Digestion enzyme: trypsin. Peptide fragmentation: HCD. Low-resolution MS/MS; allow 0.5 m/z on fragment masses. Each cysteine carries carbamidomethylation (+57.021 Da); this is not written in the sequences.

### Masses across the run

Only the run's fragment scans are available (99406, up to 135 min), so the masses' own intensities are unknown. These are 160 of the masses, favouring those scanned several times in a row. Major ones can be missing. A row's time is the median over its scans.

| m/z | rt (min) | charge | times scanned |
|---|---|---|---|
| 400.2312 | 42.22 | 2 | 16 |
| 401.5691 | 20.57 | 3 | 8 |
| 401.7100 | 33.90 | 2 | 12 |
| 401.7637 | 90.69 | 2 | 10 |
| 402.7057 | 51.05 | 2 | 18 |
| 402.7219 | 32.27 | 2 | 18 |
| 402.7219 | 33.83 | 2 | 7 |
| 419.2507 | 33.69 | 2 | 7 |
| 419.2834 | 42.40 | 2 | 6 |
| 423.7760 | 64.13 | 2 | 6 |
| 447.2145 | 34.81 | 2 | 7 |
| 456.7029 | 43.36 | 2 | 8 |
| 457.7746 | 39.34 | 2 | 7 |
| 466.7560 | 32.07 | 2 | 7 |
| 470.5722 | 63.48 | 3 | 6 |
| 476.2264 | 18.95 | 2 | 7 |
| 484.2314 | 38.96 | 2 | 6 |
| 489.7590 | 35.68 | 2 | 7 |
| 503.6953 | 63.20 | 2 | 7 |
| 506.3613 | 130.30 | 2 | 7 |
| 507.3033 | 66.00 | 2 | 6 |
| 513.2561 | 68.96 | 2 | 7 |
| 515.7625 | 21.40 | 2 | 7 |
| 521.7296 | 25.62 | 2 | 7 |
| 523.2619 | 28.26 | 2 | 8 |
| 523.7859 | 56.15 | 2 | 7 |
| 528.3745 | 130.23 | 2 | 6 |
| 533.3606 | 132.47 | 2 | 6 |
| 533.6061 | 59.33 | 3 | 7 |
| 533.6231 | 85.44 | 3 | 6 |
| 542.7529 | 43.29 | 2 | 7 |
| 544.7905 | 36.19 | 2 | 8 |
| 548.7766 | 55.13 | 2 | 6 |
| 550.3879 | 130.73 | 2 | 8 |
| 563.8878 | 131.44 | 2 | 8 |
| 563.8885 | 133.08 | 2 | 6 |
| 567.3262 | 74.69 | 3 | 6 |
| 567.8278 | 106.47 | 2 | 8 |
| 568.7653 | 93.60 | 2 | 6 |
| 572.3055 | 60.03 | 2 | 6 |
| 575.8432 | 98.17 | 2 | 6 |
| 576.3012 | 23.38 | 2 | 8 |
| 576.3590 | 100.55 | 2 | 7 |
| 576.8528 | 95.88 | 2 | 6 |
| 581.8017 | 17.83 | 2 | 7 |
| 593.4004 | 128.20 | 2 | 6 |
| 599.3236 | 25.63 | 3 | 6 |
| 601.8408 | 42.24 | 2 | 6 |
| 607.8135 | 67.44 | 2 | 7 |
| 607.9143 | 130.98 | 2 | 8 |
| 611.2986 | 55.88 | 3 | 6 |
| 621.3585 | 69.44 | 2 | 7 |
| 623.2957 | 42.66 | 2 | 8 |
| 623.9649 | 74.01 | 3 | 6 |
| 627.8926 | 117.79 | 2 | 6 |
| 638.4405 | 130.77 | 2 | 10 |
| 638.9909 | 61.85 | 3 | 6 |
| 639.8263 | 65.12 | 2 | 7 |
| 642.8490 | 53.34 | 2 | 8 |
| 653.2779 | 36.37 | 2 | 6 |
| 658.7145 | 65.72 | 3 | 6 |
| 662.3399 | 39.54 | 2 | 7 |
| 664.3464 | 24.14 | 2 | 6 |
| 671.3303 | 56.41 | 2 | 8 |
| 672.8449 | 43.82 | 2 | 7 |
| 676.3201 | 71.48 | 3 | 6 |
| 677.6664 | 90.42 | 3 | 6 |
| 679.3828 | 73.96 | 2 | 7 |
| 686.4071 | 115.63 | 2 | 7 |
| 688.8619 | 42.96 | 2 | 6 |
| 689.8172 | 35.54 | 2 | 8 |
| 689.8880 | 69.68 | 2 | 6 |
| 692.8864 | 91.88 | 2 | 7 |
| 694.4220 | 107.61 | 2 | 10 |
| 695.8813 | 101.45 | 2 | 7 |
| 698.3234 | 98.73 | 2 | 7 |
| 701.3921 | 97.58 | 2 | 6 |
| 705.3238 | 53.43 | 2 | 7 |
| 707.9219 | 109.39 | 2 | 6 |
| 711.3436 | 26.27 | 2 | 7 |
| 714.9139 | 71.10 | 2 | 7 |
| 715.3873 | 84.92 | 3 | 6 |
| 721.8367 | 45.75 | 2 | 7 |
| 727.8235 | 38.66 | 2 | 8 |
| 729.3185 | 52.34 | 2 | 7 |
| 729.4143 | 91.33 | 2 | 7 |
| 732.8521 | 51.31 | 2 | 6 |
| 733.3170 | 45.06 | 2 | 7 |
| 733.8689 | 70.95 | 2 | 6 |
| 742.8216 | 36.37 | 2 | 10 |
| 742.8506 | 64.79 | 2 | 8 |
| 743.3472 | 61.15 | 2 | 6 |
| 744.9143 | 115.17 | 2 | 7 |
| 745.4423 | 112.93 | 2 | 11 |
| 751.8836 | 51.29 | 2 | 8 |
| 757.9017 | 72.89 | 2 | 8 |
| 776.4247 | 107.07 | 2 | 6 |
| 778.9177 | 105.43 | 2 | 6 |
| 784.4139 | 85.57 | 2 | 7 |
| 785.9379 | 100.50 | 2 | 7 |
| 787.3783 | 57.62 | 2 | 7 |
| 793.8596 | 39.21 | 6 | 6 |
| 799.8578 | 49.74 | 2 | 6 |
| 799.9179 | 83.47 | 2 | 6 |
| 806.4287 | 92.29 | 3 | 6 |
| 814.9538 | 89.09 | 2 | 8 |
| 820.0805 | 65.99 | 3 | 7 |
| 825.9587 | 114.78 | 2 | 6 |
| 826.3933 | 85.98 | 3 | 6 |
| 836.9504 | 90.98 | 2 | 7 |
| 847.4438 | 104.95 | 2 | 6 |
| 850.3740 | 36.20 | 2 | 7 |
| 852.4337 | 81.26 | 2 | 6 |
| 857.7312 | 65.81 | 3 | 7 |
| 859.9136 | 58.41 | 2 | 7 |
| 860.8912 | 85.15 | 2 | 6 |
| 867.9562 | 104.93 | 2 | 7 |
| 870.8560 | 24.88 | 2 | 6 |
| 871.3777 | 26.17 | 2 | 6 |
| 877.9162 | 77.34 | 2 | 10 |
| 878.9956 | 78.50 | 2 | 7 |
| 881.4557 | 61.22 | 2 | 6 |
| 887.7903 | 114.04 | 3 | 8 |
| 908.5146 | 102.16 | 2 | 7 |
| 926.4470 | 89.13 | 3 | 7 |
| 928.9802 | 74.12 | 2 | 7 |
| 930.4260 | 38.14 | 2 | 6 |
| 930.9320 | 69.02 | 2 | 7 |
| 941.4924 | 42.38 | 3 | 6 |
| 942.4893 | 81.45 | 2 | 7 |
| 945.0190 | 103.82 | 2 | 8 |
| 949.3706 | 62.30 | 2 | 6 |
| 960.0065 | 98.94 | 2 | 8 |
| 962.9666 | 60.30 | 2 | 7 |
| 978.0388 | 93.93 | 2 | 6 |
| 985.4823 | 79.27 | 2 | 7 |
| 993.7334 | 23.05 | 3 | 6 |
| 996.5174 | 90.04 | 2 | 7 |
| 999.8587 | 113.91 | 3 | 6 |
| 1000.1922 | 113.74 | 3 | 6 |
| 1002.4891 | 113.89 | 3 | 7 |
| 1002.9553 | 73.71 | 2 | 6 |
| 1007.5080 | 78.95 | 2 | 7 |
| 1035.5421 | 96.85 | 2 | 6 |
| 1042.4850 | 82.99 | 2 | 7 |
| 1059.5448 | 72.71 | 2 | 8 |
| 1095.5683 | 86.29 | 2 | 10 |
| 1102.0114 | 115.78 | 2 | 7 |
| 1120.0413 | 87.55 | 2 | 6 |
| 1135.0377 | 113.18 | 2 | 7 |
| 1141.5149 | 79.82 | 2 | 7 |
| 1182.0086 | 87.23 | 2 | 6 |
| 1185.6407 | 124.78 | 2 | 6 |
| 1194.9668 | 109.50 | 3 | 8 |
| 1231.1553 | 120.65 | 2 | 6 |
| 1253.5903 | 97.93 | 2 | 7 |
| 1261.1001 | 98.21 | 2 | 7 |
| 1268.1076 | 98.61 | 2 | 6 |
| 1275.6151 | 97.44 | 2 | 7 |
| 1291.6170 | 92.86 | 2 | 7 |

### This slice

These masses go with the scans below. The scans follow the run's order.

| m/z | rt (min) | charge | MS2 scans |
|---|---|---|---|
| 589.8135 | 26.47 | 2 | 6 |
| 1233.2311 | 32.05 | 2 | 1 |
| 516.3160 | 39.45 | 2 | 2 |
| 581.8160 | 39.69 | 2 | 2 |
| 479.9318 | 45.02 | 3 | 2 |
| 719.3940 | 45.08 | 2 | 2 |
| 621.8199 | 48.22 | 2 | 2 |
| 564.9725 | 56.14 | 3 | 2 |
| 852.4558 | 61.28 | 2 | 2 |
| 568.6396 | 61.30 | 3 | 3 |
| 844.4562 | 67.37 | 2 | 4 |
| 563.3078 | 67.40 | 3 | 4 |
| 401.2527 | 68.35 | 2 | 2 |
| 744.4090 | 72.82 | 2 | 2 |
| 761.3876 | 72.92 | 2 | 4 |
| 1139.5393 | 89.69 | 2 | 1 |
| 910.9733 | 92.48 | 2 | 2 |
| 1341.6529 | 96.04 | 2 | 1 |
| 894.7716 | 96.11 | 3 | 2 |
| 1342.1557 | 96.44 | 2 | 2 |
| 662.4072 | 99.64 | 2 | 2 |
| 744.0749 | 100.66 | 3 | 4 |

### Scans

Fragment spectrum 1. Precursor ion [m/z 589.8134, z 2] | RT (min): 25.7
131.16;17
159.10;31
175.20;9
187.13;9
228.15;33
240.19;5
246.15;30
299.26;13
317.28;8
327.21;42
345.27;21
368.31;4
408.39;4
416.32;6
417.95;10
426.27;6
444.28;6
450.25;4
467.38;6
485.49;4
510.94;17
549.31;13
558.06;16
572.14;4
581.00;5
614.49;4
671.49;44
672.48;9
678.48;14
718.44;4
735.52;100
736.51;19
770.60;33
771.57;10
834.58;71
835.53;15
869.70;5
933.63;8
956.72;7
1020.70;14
Sequence: SASVVGEVM(ox)KR (99%)
Marked peaks:
131.16  a2
159.10  b2
175.20  y1
228.15  b3-H2O
246.15  b3
317.28  a4
327.21  b4-H2O
345.27  b4
368.31  y6²⁺
416.32  a5
417.95  y7²⁺
426.27  b5-H2O
444.28  b5
450.25  y3
467.38  y8²⁺
510.94  y9²⁺
549.31  y4
581.00  precursor-H2O²⁺
678.48  y5
718.44  y6-NH3
735.52  y6
736.51  y6 iso1
834.58  y7
835.53  y7 iso1
933.63  y8
1020.70  y9

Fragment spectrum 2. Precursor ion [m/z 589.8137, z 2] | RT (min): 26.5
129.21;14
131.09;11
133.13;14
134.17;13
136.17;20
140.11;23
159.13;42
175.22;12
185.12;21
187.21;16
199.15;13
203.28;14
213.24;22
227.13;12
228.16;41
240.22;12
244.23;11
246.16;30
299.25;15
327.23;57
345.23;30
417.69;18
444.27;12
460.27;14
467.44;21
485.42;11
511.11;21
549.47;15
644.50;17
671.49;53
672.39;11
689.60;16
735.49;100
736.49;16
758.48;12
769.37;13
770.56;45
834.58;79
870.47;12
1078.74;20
Same precursor as scan 1. Shared peaks include that scan's b4, b5, y1, y4, y6, y7, y8²⁺ and y9²⁺.
Sequence: SASVVGEVM(ox)KR (99%)
Marked peaks:
131.09  a2
159.13  b2
175.22  y1
228.16  b3-H2O
246.16  b3
327.23  b4-H2O
345.23  b4
444.27  b5
467.44  y8²⁺
511.11  y9²⁺
549.47  y4
735.49  y6
736.49  y6 iso1
834.58  y7

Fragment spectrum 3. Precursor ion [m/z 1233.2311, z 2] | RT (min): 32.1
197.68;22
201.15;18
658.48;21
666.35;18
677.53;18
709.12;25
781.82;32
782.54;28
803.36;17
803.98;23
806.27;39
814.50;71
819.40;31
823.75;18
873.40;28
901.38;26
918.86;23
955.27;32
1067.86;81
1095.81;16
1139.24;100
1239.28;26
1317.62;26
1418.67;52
Sequence: unidentified

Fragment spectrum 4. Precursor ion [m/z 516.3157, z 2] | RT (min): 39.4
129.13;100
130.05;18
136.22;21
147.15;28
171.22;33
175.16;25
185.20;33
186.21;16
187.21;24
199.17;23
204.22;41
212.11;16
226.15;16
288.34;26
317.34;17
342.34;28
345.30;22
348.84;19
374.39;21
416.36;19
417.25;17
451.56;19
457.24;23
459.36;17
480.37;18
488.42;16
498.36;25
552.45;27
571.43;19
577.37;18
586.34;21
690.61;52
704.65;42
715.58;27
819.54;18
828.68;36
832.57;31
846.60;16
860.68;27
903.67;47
Sequence: KGGVPIYIGK (99%)
Marked peaks:
129.13  y1-H2O
136.22  immonium Y
147.15  y1
187.21  y2-NH3
204.22  y2
226.15  b3-NH3
317.34  y3
342.34  b4
480.37  y4
552.45  b6
690.61  y6
715.58  b7
828.68  b8
846.60  y8
903.67  y9

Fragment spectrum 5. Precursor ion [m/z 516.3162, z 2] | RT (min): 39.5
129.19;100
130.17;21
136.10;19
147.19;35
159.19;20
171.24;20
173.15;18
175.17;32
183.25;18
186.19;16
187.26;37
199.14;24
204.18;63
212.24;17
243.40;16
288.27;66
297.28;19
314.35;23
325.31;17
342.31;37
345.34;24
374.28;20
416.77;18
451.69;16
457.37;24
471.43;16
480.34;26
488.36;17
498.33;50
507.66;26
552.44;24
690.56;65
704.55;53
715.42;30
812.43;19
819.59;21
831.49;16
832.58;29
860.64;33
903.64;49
Same precursor as scan 4 and at about the same time. Recurring here: that scan's b4, b6, b7, y1, y2, y4, y6 and y9.
Sequence: KGGVPIYIGK (99%)
Marked peaks:
129.19  y1-H2O
136.10  immonium Y
147.19  y1
186.19  b2
204.18  y2
297.28  y5²⁺
314.35  a4
325.31  b4-NH3
342.31  b4
480.34  y4
507.66  precursor-H2O²⁺
552.44  b6
690.56  y6
715.42  b7
903.64  y9

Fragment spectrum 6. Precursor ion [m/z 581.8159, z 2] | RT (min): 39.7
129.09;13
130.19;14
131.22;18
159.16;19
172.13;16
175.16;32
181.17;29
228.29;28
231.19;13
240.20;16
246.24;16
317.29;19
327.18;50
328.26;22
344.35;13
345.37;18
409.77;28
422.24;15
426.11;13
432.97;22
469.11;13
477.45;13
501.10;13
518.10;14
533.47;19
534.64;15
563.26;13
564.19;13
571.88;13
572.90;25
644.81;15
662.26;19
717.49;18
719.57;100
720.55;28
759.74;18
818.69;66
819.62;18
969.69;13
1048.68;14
Compared with scan 1, the neutral mass is about 15.99 Da lighter. The peaks in common include that scan's b2, b3, b4 and y1. Moved by the same mass, divided by the ion's charge: scan 1's y4 to 533.47, y5 to 662.26, y6 to 719.57, y7 to 818.69, y7²⁺ to 409.77.
Sequence: SASVVGEVMKR (99%)
Marked peaks:
131.22  a2
159.16  b2
175.16  y1
228.29  b3-H2O
246.24  b3
317.29  a4
327.18  b4-H2O
345.37  b4
409.77  y7²⁺
533.47  y4
572.90  precursor-H2O²⁺
662.26  y5
719.57  y6
720.55  y6 iso1
818.69  y7
819.62  y7 iso1

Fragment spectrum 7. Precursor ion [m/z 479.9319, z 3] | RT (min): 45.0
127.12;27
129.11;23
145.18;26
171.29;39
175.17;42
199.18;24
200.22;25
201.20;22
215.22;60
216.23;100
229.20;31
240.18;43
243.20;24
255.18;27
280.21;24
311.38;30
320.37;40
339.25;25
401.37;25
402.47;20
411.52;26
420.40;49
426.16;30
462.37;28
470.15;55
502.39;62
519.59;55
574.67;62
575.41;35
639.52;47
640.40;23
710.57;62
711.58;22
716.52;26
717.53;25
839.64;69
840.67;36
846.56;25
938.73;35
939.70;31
Sequence: GSQQVVEAHTLLR (99%)
Marked peaks:
127.12  b2-H2O
145.18  b2
175.17  y1
255.18  b3-H2O
320.37  y5²⁺
401.37  y3 or b4
411.52  y7-H2O²⁺
420.40  y7²⁺
470.15  y8²⁺
502.39  y4
519.59  y9²⁺ or b10²⁺
639.52  y5
640.40  y5 iso1
710.57  y6
711.58  y6 iso1
839.64  y7
840.67  y7 iso1
938.73  y8

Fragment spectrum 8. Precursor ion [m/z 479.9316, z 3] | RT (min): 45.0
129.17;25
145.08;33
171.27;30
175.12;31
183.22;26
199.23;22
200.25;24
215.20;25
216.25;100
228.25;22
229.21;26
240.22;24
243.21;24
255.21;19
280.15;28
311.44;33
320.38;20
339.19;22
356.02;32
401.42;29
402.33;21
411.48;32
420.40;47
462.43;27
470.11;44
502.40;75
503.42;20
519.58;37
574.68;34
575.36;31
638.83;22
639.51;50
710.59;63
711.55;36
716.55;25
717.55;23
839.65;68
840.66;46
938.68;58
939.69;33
The same precursor as scan 7 and at about the same time. Recurring here: scan 7's y4, y5, y5²⁺, y6, y7, y7²⁺, y8 and y8²⁺.
Sequence: GSQQVVEAHTLLR (99%)
Marked peaks:
145.08  b2
175.12  y1
255.21  b3-H2O
320.38  y5²⁺
356.02  y6²⁺
401.42  y3
420.40  y7²⁺
470.11  y8²⁺
502.40  y4
503.42  y4 iso1
519.58  y9²⁺ or b10²⁺
639.51  y5
710.59  y6
711.55  y6 iso1
839.65  y7
840.66  y7 iso1
938.68  y8
939.69  y8 iso1

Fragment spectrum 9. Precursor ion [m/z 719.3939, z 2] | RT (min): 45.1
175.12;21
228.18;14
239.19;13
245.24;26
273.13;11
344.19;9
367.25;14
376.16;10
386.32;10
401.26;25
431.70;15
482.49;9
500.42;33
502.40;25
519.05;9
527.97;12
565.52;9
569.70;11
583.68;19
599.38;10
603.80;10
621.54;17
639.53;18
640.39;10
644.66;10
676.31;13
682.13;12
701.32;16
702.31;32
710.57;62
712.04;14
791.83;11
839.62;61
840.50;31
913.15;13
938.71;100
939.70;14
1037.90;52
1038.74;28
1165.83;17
Same neutral mass as scan 8, in a different charge state and at about the same time. The peaks in common include that scan's y1, y4, y5, y7 and y8.
Sequence: GSQQVVEAHTLLR (99%)
Marked peaks:
175.12  y1
245.24  a3
273.13  b3
401.26  b4
482.49  b5-H2O
500.42  b5
502.40  y4
583.68  y10²⁺
599.38  b6
621.54  y5-H2O
639.53  y5
682.13  y12-H2O²⁺
839.62  y7
840.50  y7 iso1
938.71  y8
939.70  y8 iso1
1037.90  y9
1038.74  y9 iso1
1165.83  y10

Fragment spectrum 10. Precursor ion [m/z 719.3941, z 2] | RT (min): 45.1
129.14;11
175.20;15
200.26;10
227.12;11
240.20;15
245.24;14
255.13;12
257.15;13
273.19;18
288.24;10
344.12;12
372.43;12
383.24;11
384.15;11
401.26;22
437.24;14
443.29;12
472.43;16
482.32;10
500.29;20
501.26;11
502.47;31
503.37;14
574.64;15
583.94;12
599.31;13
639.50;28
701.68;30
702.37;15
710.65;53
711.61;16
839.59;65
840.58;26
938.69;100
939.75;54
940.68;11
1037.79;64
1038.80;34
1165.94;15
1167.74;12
Same neutral mass as scan 7, in a different charge state and at about the same time. Shared peaks include that scan's y1, y4, y5, y7 and y8.
Sequence: GSQQVVEAHTLLR (99%)
Marked peaks:
175.20  y1
245.24  a3
255.13  b3-H2O
273.19  b3
288.24  y2
383.24  b4-H2O
384.15  b4-NH3
401.26  b4 or y3
472.43  a5
482.32  b5-H2O
500.29  b5
502.47  y4
503.37  y4 iso1
574.64  y10-H2O²⁺
599.31  b6
639.50  y5
839.59  y7
840.58  y7 iso1
938.69  y8
939.75  y8 iso1
1037.79  y9
1038.80  y9 iso1
1165.94  y10

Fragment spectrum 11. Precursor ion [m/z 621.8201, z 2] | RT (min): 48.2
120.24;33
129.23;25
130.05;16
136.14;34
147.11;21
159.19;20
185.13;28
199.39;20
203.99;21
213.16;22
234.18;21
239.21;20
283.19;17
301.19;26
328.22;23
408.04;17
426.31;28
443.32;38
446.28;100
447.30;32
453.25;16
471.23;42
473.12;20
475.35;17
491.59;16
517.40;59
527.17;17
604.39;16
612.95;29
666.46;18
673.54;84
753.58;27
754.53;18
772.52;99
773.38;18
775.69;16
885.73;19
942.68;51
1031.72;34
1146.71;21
Sequence: N(deam)GQGIVGVAPDSK (98%)
Marked peaks:
129.23  y1-H2O
147.11  y1
234.18  y2
283.19  b3-H2O
301.19  b3
443.32  y9²⁺ or a5
446.28  y4
447.30  y4 iso1
453.25  b5-H2O
471.23  b5
517.40  y5
612.95  precursor-H2O²⁺
673.54  y7
772.52  y8
773.38  y8 iso1
885.73  y9
942.68  y10

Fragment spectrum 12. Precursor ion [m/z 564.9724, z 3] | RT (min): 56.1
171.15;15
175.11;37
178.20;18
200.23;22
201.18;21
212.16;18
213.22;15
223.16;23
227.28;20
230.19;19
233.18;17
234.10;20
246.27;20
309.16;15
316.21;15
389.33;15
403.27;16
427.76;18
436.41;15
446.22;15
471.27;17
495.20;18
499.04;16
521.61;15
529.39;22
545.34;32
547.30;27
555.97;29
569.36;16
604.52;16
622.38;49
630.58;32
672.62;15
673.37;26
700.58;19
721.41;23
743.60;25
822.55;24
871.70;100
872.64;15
Sequence: HIGLSNVTPTQVAEAR (99%)
Marked peaks:
175.11  y1
223.16  a2
233.18  b2-H2O
246.27  y2
436.41  y8²⁺
446.22  y4
545.34  y5
622.38  b6
673.37  y6
721.41  b7
822.55  b8
871.70  y8
872.64  y8 iso1

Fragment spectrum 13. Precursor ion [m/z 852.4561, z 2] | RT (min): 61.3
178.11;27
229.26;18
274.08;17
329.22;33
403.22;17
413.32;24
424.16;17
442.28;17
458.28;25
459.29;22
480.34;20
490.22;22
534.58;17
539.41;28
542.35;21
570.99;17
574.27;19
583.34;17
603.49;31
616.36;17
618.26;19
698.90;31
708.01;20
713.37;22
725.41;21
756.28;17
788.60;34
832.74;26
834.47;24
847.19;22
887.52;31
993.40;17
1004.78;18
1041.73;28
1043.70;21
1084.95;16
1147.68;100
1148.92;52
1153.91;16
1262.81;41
Sequence: VNDLDPYVGKPLM(ox)VK (90%)
Marked peaks:
229.26  y2-NH3
329.22  b3
424.16  b4-H2O
442.28  b4
539.41  b5-H2O
574.27  y10²⁺
603.49  y5
788.60  y7
887.52  y8
1147.68  y10
1262.81  y11

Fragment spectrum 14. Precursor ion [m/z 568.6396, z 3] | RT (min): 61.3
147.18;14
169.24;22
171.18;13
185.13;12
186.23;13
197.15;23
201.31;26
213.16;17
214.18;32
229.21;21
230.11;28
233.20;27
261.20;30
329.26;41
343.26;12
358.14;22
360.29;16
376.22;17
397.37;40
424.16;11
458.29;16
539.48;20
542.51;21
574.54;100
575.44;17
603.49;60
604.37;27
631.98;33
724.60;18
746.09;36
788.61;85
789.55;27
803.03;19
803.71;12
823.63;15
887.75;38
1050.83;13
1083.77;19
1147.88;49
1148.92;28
The same neutral mass as scan 13, at another charge and at about the same time. The peaks in common include that scan's b3, y5, y7, y8, y10 and y10²⁺.
Sequence: VNDLDPYVGKPLM(ox)VK (99%)
Marked peaks:
147.18  y1
186.23  a2
197.15  b2-NH3 or y3²⁺
214.18  b2
229.21  y2-NH3
329.26  b3
376.22  y3-NH3
542.51  b10-H2O²⁺
574.54  y10²⁺
603.49  y5
604.37  y5 iso1
631.98  y11²⁺
746.09  y13²⁺
788.61  y7
789.55  y7 iso1
803.03  y14²⁺
887.75  y8
1050.83  y9
1147.88  y10
1148.92  y10 iso1

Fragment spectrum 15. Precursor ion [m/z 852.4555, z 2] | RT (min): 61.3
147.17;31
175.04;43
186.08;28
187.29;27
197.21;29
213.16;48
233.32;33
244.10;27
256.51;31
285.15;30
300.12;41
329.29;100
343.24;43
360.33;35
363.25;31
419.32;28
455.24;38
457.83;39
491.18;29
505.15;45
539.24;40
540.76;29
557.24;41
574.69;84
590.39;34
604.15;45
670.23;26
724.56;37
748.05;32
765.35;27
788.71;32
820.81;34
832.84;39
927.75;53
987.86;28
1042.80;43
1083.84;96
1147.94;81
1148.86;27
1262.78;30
Same neutral mass as scan 14, in a different charge state and at about the same time. Recurring here: that scan's b3, y1, y7, y10 and y10²⁺.
Sequence: VNDLDPYVGKPLM(ox)VK (90%)
Marked peaks:
147.17  y1
186.08  a2
197.21  b2-NH3
329.29  b3
539.24  b5-H2O
557.24  b5
574.69  y10²⁺
788.71  y7
1147.94  y10
1148.86  y10 iso1
1262.78  y11

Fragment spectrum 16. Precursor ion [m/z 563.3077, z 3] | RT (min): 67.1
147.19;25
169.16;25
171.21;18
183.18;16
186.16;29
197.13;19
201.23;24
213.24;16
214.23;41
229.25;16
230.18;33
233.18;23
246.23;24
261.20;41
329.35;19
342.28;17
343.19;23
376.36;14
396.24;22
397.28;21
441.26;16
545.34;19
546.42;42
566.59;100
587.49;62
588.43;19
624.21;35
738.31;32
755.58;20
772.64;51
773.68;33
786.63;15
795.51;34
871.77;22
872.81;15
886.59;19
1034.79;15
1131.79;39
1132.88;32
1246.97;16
Compared with scan 15, the neutral mass is about 16.00 Da lighter. Shared peaks include scan 15's b3 and y1. Shifted by that mass, divided by the ion's charge: that scan's y7 to 772.64, y10 to 1131.79, y10²⁺ to 566.59.
Sequence: VNDLDPYVGKPLMVK (99%)
Marked peaks:
147.19  y1
186.16  a2
197.13  b2-NH3
214.23  b2
229.25  y2-NH3
246.23  y2
329.35  b3
566.59  y10²⁺
587.49  y5
588.43  y5 iso1
624.21  y11²⁺
738.31  y13²⁺
755.58  y7-NH3
772.64  y7
773.68  y7 iso1
871.77  y8
872.81  y8 iso1
1034.79  y9
1131.79  y10
1132.88  y10 iso1

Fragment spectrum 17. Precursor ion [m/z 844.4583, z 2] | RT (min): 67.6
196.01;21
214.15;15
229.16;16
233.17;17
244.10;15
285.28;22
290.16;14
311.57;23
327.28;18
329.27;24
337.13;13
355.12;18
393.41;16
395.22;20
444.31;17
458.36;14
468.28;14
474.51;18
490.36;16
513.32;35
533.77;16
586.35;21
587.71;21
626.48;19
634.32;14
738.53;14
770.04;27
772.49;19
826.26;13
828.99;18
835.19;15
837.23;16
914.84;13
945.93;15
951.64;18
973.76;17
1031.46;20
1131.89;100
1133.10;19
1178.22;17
The same neutral mass as scan 16, in a different charge state and at about the same time. Shared peaks include scan 16's b2, b3, y5, y7 and y10.
Sequence: VNDLDPYVGKPLMVK (99%)
Marked peaks:
214.15  b2
329.27  b3
490.36  y4
587.71  y5
626.48  a6
772.49  y7
973.76  b9
1131.89  y10

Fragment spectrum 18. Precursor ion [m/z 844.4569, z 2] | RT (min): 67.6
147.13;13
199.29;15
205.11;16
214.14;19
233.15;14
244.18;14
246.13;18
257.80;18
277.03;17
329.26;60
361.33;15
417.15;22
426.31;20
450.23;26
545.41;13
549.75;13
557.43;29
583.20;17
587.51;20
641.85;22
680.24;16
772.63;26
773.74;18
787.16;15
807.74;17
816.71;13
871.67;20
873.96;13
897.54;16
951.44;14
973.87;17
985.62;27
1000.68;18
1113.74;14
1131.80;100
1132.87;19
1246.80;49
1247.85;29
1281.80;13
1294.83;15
The same neutral mass as scan 16, at another charge and at about the same time. Shared peaks include that scan's b2, b3, y1, y5, y7, y8 and y10.
Sequence: VNDLDPYVGKPLMVK (99%)
Marked peaks:
147.13  y1
214.14  b2
329.26  b3
557.43  b5
587.51  y5
772.63  y7
871.67  y8
1113.74  y10-H2O
1131.80  y10
1132.87  y10 iso1
1246.80  y11
1247.85  y11 iso1
1294.83  b12-NH3

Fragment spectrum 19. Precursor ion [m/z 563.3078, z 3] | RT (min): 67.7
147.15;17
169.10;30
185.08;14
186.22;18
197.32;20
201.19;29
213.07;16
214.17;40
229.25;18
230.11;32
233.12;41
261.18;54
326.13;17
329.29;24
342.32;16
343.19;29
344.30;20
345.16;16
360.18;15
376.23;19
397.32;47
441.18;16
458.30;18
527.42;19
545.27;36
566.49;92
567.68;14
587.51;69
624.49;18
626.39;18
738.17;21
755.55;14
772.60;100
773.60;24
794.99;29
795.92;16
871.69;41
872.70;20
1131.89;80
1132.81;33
Same precursor as scan 16. Recurring here: scan 16's b3, y1, y5, y7, y8, y10, y10²⁺ and y13²⁺.
Sequence: VNDLDPYVGKPLMVK (99%)
Marked peaks:
147.15  y1
186.22  a2
214.17  b2
229.25  y2-NH3
329.29  b3
566.49  y10²⁺
587.51  y5
738.17  y13²⁺
755.55  y7-NH3
772.60  y7
773.60  y7 iso1
794.99  y14²⁺
871.69  y8
872.70  y8 iso1
1131.89  y10
1132.81  y10 iso1

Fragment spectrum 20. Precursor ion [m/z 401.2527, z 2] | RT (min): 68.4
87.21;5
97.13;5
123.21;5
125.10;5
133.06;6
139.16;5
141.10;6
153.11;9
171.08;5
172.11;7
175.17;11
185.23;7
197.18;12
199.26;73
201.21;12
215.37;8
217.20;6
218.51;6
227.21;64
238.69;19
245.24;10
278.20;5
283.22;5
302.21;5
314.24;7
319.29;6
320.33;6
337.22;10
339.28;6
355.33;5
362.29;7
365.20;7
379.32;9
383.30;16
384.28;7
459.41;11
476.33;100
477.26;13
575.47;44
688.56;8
Sequence: LLVPFGR (99%)
Marked peaks:
175.17  y1
199.26  a2
227.21  b2
238.69  y4²⁺
362.29  y3-NH3
379.32  y3
476.33  y4
477.26  y4 iso1
575.47  y5
688.56  y6

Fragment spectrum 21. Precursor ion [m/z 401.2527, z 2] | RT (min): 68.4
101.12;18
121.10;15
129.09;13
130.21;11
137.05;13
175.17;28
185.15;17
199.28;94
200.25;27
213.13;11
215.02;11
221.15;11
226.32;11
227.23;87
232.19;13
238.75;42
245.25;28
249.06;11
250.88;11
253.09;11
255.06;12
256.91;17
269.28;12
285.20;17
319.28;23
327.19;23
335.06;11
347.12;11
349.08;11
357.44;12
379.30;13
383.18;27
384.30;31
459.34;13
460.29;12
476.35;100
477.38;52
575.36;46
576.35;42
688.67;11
Same precursor as scan 20 and at about the same time. The peaks in common include scan 20's b2, y1, y3, y4, y4²⁺ and y5.
Sequence: LLVPFGR (99%)
Marked peaks:
175.17  y1
199.28  a2
227.23  b2
232.19  y2
238.75  y4²⁺
379.30  y3
476.35  y4
575.36  y5

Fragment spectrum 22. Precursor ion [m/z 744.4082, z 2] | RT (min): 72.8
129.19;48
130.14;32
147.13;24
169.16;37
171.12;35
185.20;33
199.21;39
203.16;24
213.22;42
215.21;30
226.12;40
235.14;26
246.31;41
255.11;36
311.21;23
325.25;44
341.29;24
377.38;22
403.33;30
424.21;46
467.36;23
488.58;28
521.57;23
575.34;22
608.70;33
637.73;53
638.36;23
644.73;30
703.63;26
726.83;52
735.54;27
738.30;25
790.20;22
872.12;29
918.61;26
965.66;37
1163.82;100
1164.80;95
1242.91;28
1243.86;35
Sequence: VPQPTGGLTYLDVK (90%)
Marked peaks:
129.19  y1-H2O
147.13  y1
169.16  a2
246.31  y2
325.25  b3
735.54  precursor-H2O²⁺
738.30  y6
965.66  y9
1163.82  y11
1242.91  b12

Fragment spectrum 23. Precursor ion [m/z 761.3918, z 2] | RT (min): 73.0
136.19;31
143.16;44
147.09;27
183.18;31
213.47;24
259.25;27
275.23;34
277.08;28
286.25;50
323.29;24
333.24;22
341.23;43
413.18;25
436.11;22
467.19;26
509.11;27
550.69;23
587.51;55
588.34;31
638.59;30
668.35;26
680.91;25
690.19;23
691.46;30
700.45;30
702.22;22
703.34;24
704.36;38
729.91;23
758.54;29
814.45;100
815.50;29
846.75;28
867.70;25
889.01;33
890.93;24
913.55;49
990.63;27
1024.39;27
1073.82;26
Sequence: AVDYCVNIGGVVGAK (99%)
Marked peaks:
136.19  immonium Y
143.16  a2
147.09  y1
275.23  y3
286.25  b3
587.51  y7
690.19  b6-H2O
700.45  y8
814.45  y9
815.50  y9 iso1
913.55  y10

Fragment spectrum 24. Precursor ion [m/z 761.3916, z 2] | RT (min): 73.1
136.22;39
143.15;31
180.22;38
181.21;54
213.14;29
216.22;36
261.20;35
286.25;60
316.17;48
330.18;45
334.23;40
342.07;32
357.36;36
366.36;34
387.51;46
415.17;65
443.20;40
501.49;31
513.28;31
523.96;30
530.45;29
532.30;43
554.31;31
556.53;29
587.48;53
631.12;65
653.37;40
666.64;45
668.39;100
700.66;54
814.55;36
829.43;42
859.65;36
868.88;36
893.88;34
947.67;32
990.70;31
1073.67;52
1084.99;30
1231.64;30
The same precursor as scan 23 and at about the same time. Shared peaks include that scan's b3, y7, y8 and y9.
Sequence: AVDYCVNIGGVVGAK (90%)
Marked peaks:
136.22  immonium Y
143.15  a2
286.25  b3
530.45  y6
587.48  y7
700.66  y8
814.55  y9
1073.67  y11

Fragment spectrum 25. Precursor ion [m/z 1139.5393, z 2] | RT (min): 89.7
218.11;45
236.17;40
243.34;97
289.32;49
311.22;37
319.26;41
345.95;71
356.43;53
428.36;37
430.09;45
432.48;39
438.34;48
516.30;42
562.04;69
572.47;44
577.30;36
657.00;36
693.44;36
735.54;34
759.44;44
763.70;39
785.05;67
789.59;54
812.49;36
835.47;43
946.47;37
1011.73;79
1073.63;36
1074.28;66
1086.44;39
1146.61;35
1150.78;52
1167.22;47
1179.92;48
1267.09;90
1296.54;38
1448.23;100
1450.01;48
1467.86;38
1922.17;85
Sequence: unidentified

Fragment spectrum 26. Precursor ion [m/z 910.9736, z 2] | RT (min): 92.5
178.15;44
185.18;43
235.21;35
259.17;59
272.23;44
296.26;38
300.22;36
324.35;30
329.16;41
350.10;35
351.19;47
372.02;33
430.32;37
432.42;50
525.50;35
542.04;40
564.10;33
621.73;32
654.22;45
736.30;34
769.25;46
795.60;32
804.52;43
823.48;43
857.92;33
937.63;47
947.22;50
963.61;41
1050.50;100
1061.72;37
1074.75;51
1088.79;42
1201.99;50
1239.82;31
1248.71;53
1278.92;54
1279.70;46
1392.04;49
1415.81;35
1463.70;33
Sequence: LTTGGIEVIGGYLDQER (90%)
Marked peaks:
430.32  b5
432.42  y3
525.50  b6-H2O
823.48  y6
937.63  y8
1050.50  y9
1278.92  y11
1392.04  y12

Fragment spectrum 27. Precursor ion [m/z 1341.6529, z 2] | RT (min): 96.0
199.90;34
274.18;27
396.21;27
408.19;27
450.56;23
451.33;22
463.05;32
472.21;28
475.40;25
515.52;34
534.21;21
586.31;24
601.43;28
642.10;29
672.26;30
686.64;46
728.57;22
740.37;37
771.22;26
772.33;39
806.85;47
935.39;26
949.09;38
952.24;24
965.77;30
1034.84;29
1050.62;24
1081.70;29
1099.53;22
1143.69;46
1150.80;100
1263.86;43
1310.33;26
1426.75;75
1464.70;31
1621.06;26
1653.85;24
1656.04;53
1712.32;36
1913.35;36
Sequence: GAADGLAEDTAGNIYITNYEQGALVR (90%)
Marked peaks:
199.90  b3
274.18  y2
515.52  y5
772.33  y7
935.39  y8
1099.53  y20²⁺
1143.69  b13
1150.80  y10
1263.86  y11
1426.75  y12
1653.85  y14

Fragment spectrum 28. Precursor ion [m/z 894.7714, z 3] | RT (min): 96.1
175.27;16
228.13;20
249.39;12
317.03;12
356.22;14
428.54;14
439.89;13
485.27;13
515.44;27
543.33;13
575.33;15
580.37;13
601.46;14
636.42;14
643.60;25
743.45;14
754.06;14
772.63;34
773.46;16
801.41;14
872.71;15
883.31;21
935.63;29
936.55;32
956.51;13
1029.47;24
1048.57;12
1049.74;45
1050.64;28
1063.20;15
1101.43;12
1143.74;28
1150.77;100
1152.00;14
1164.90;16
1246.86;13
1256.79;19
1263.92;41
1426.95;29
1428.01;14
Same neutral mass as scan 27, in a different charge state and at about the same time. Recurring here: that scan's b13, y5, y7, y8, y10, y11 and y12.
Sequence: GAADGLAEDTAGNIYITNYEQGALVR (90%)
Marked peaks:
175.27  y1
515.44  y5
643.60  y6
772.63  y7
773.46  y7 iso1
935.63  y8
1049.74  y9
1050.64  y9 iso1
1143.74  b13
1150.77  y10
1246.86  y11-NH3
1256.79  b14
1263.92  y11
1426.95  y12
1428.01  y12 iso1

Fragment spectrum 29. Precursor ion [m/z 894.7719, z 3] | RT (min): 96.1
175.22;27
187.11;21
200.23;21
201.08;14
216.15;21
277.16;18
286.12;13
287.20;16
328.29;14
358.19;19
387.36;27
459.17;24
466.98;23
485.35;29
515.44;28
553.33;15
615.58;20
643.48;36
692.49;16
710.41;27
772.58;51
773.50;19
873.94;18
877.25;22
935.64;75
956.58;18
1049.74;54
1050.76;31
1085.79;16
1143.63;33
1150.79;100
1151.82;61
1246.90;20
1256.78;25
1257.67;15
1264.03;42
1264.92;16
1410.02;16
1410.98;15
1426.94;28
Same precursor as scan 28 and at about the same time. Recurring here: scan 28's y5, y6, y7, y8, y9, y10, y11 and y12.
Sequence: GAADGLAEDTAGNIYITNYEQGALVR (99%)
Marked peaks:
175.22  y1
200.23  b3
387.36  y3
485.35  b6
515.44  y5
643.48  y6
710.41  b15²⁺
772.58  y7
773.50  y7 iso1
935.64  y8
1049.74  y9
1050.76  y9 iso1
1143.63  b13
1150.79  y10
1151.82  y10 iso1
1256.78  b14
1257.67  b14 iso1
1264.03  y11
1264.92  y11 iso1
1426.94  y12

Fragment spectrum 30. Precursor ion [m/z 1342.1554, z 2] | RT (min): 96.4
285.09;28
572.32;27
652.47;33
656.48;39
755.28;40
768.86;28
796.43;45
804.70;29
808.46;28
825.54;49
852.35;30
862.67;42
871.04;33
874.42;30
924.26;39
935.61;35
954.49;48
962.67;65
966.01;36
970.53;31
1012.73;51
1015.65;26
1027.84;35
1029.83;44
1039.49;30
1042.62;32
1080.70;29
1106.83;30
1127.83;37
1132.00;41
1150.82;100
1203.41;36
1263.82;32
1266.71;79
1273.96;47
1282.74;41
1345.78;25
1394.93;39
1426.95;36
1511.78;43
Sequence: GAADGLAEDTAGNIYITNYEQGALVR with an M+1 precursor (60%); or none of these (40%)
Marked peaks:
935.61  y8
1029.83  b12
1150.82  y10
1263.82  y11
1426.95  y12

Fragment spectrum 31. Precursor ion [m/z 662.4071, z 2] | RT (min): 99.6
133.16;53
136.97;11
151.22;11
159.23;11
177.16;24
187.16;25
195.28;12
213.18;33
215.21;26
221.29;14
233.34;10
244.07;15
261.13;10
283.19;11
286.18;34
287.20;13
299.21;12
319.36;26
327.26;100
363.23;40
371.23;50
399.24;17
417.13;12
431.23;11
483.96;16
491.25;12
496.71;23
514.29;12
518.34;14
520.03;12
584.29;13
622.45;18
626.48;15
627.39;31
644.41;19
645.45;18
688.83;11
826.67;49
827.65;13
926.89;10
Sequence: none found

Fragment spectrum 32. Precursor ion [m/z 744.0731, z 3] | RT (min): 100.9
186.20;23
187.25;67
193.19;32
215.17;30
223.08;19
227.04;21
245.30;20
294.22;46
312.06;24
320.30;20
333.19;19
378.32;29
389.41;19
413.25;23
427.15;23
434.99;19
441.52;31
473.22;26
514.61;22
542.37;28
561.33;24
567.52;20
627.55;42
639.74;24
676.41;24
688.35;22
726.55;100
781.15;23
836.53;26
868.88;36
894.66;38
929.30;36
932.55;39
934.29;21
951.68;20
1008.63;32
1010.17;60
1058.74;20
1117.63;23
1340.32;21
Sequence: no confident match

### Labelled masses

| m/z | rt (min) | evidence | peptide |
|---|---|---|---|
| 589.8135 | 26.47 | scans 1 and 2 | SASVVGEVM(ox)KR |
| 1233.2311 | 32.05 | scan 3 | not assigned |
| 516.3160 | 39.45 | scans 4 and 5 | KGGVPIYIGK |
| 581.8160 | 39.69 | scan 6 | SASVVGEVMKR |
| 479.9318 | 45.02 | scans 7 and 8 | GSQQVVEAHTLLR |
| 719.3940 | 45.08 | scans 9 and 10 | GSQQVVEAHTLLR |
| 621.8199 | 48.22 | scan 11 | N(deam)GQGIVGVAPDSK |
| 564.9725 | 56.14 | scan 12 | HIGLSNVTPTQVAEAR |
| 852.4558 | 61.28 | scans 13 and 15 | VNDLDPYVGKPLM(ox)VK |
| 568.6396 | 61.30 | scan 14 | VNDLDPYVGKPLM(ox)VK |
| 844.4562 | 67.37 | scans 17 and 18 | VNDLDPYVGKPLMVK |
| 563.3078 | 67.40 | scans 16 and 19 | VNDLDPYVGKPLMVK |
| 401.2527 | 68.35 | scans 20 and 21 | LLVPFGR |
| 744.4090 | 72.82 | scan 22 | VPQPTGGLTYLDVK |
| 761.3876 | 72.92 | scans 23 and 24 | AVDYCVNIGGVVGAK |
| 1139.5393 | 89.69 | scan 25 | not assigned |
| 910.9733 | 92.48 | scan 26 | LTTGGIEVIGGYLDQER |
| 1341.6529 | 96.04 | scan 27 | GAADGLAEDTAGNIYITNYEQGALVR |
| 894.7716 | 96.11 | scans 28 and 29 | GAADGLAEDTAGNIYITNYEQGALVR |
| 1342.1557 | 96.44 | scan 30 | GAADGLAEDTAGNIYITNYEQGALVR with an M+1 precursor (uncertain) |
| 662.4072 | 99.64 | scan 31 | not assigned |
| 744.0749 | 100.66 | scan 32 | not assigned |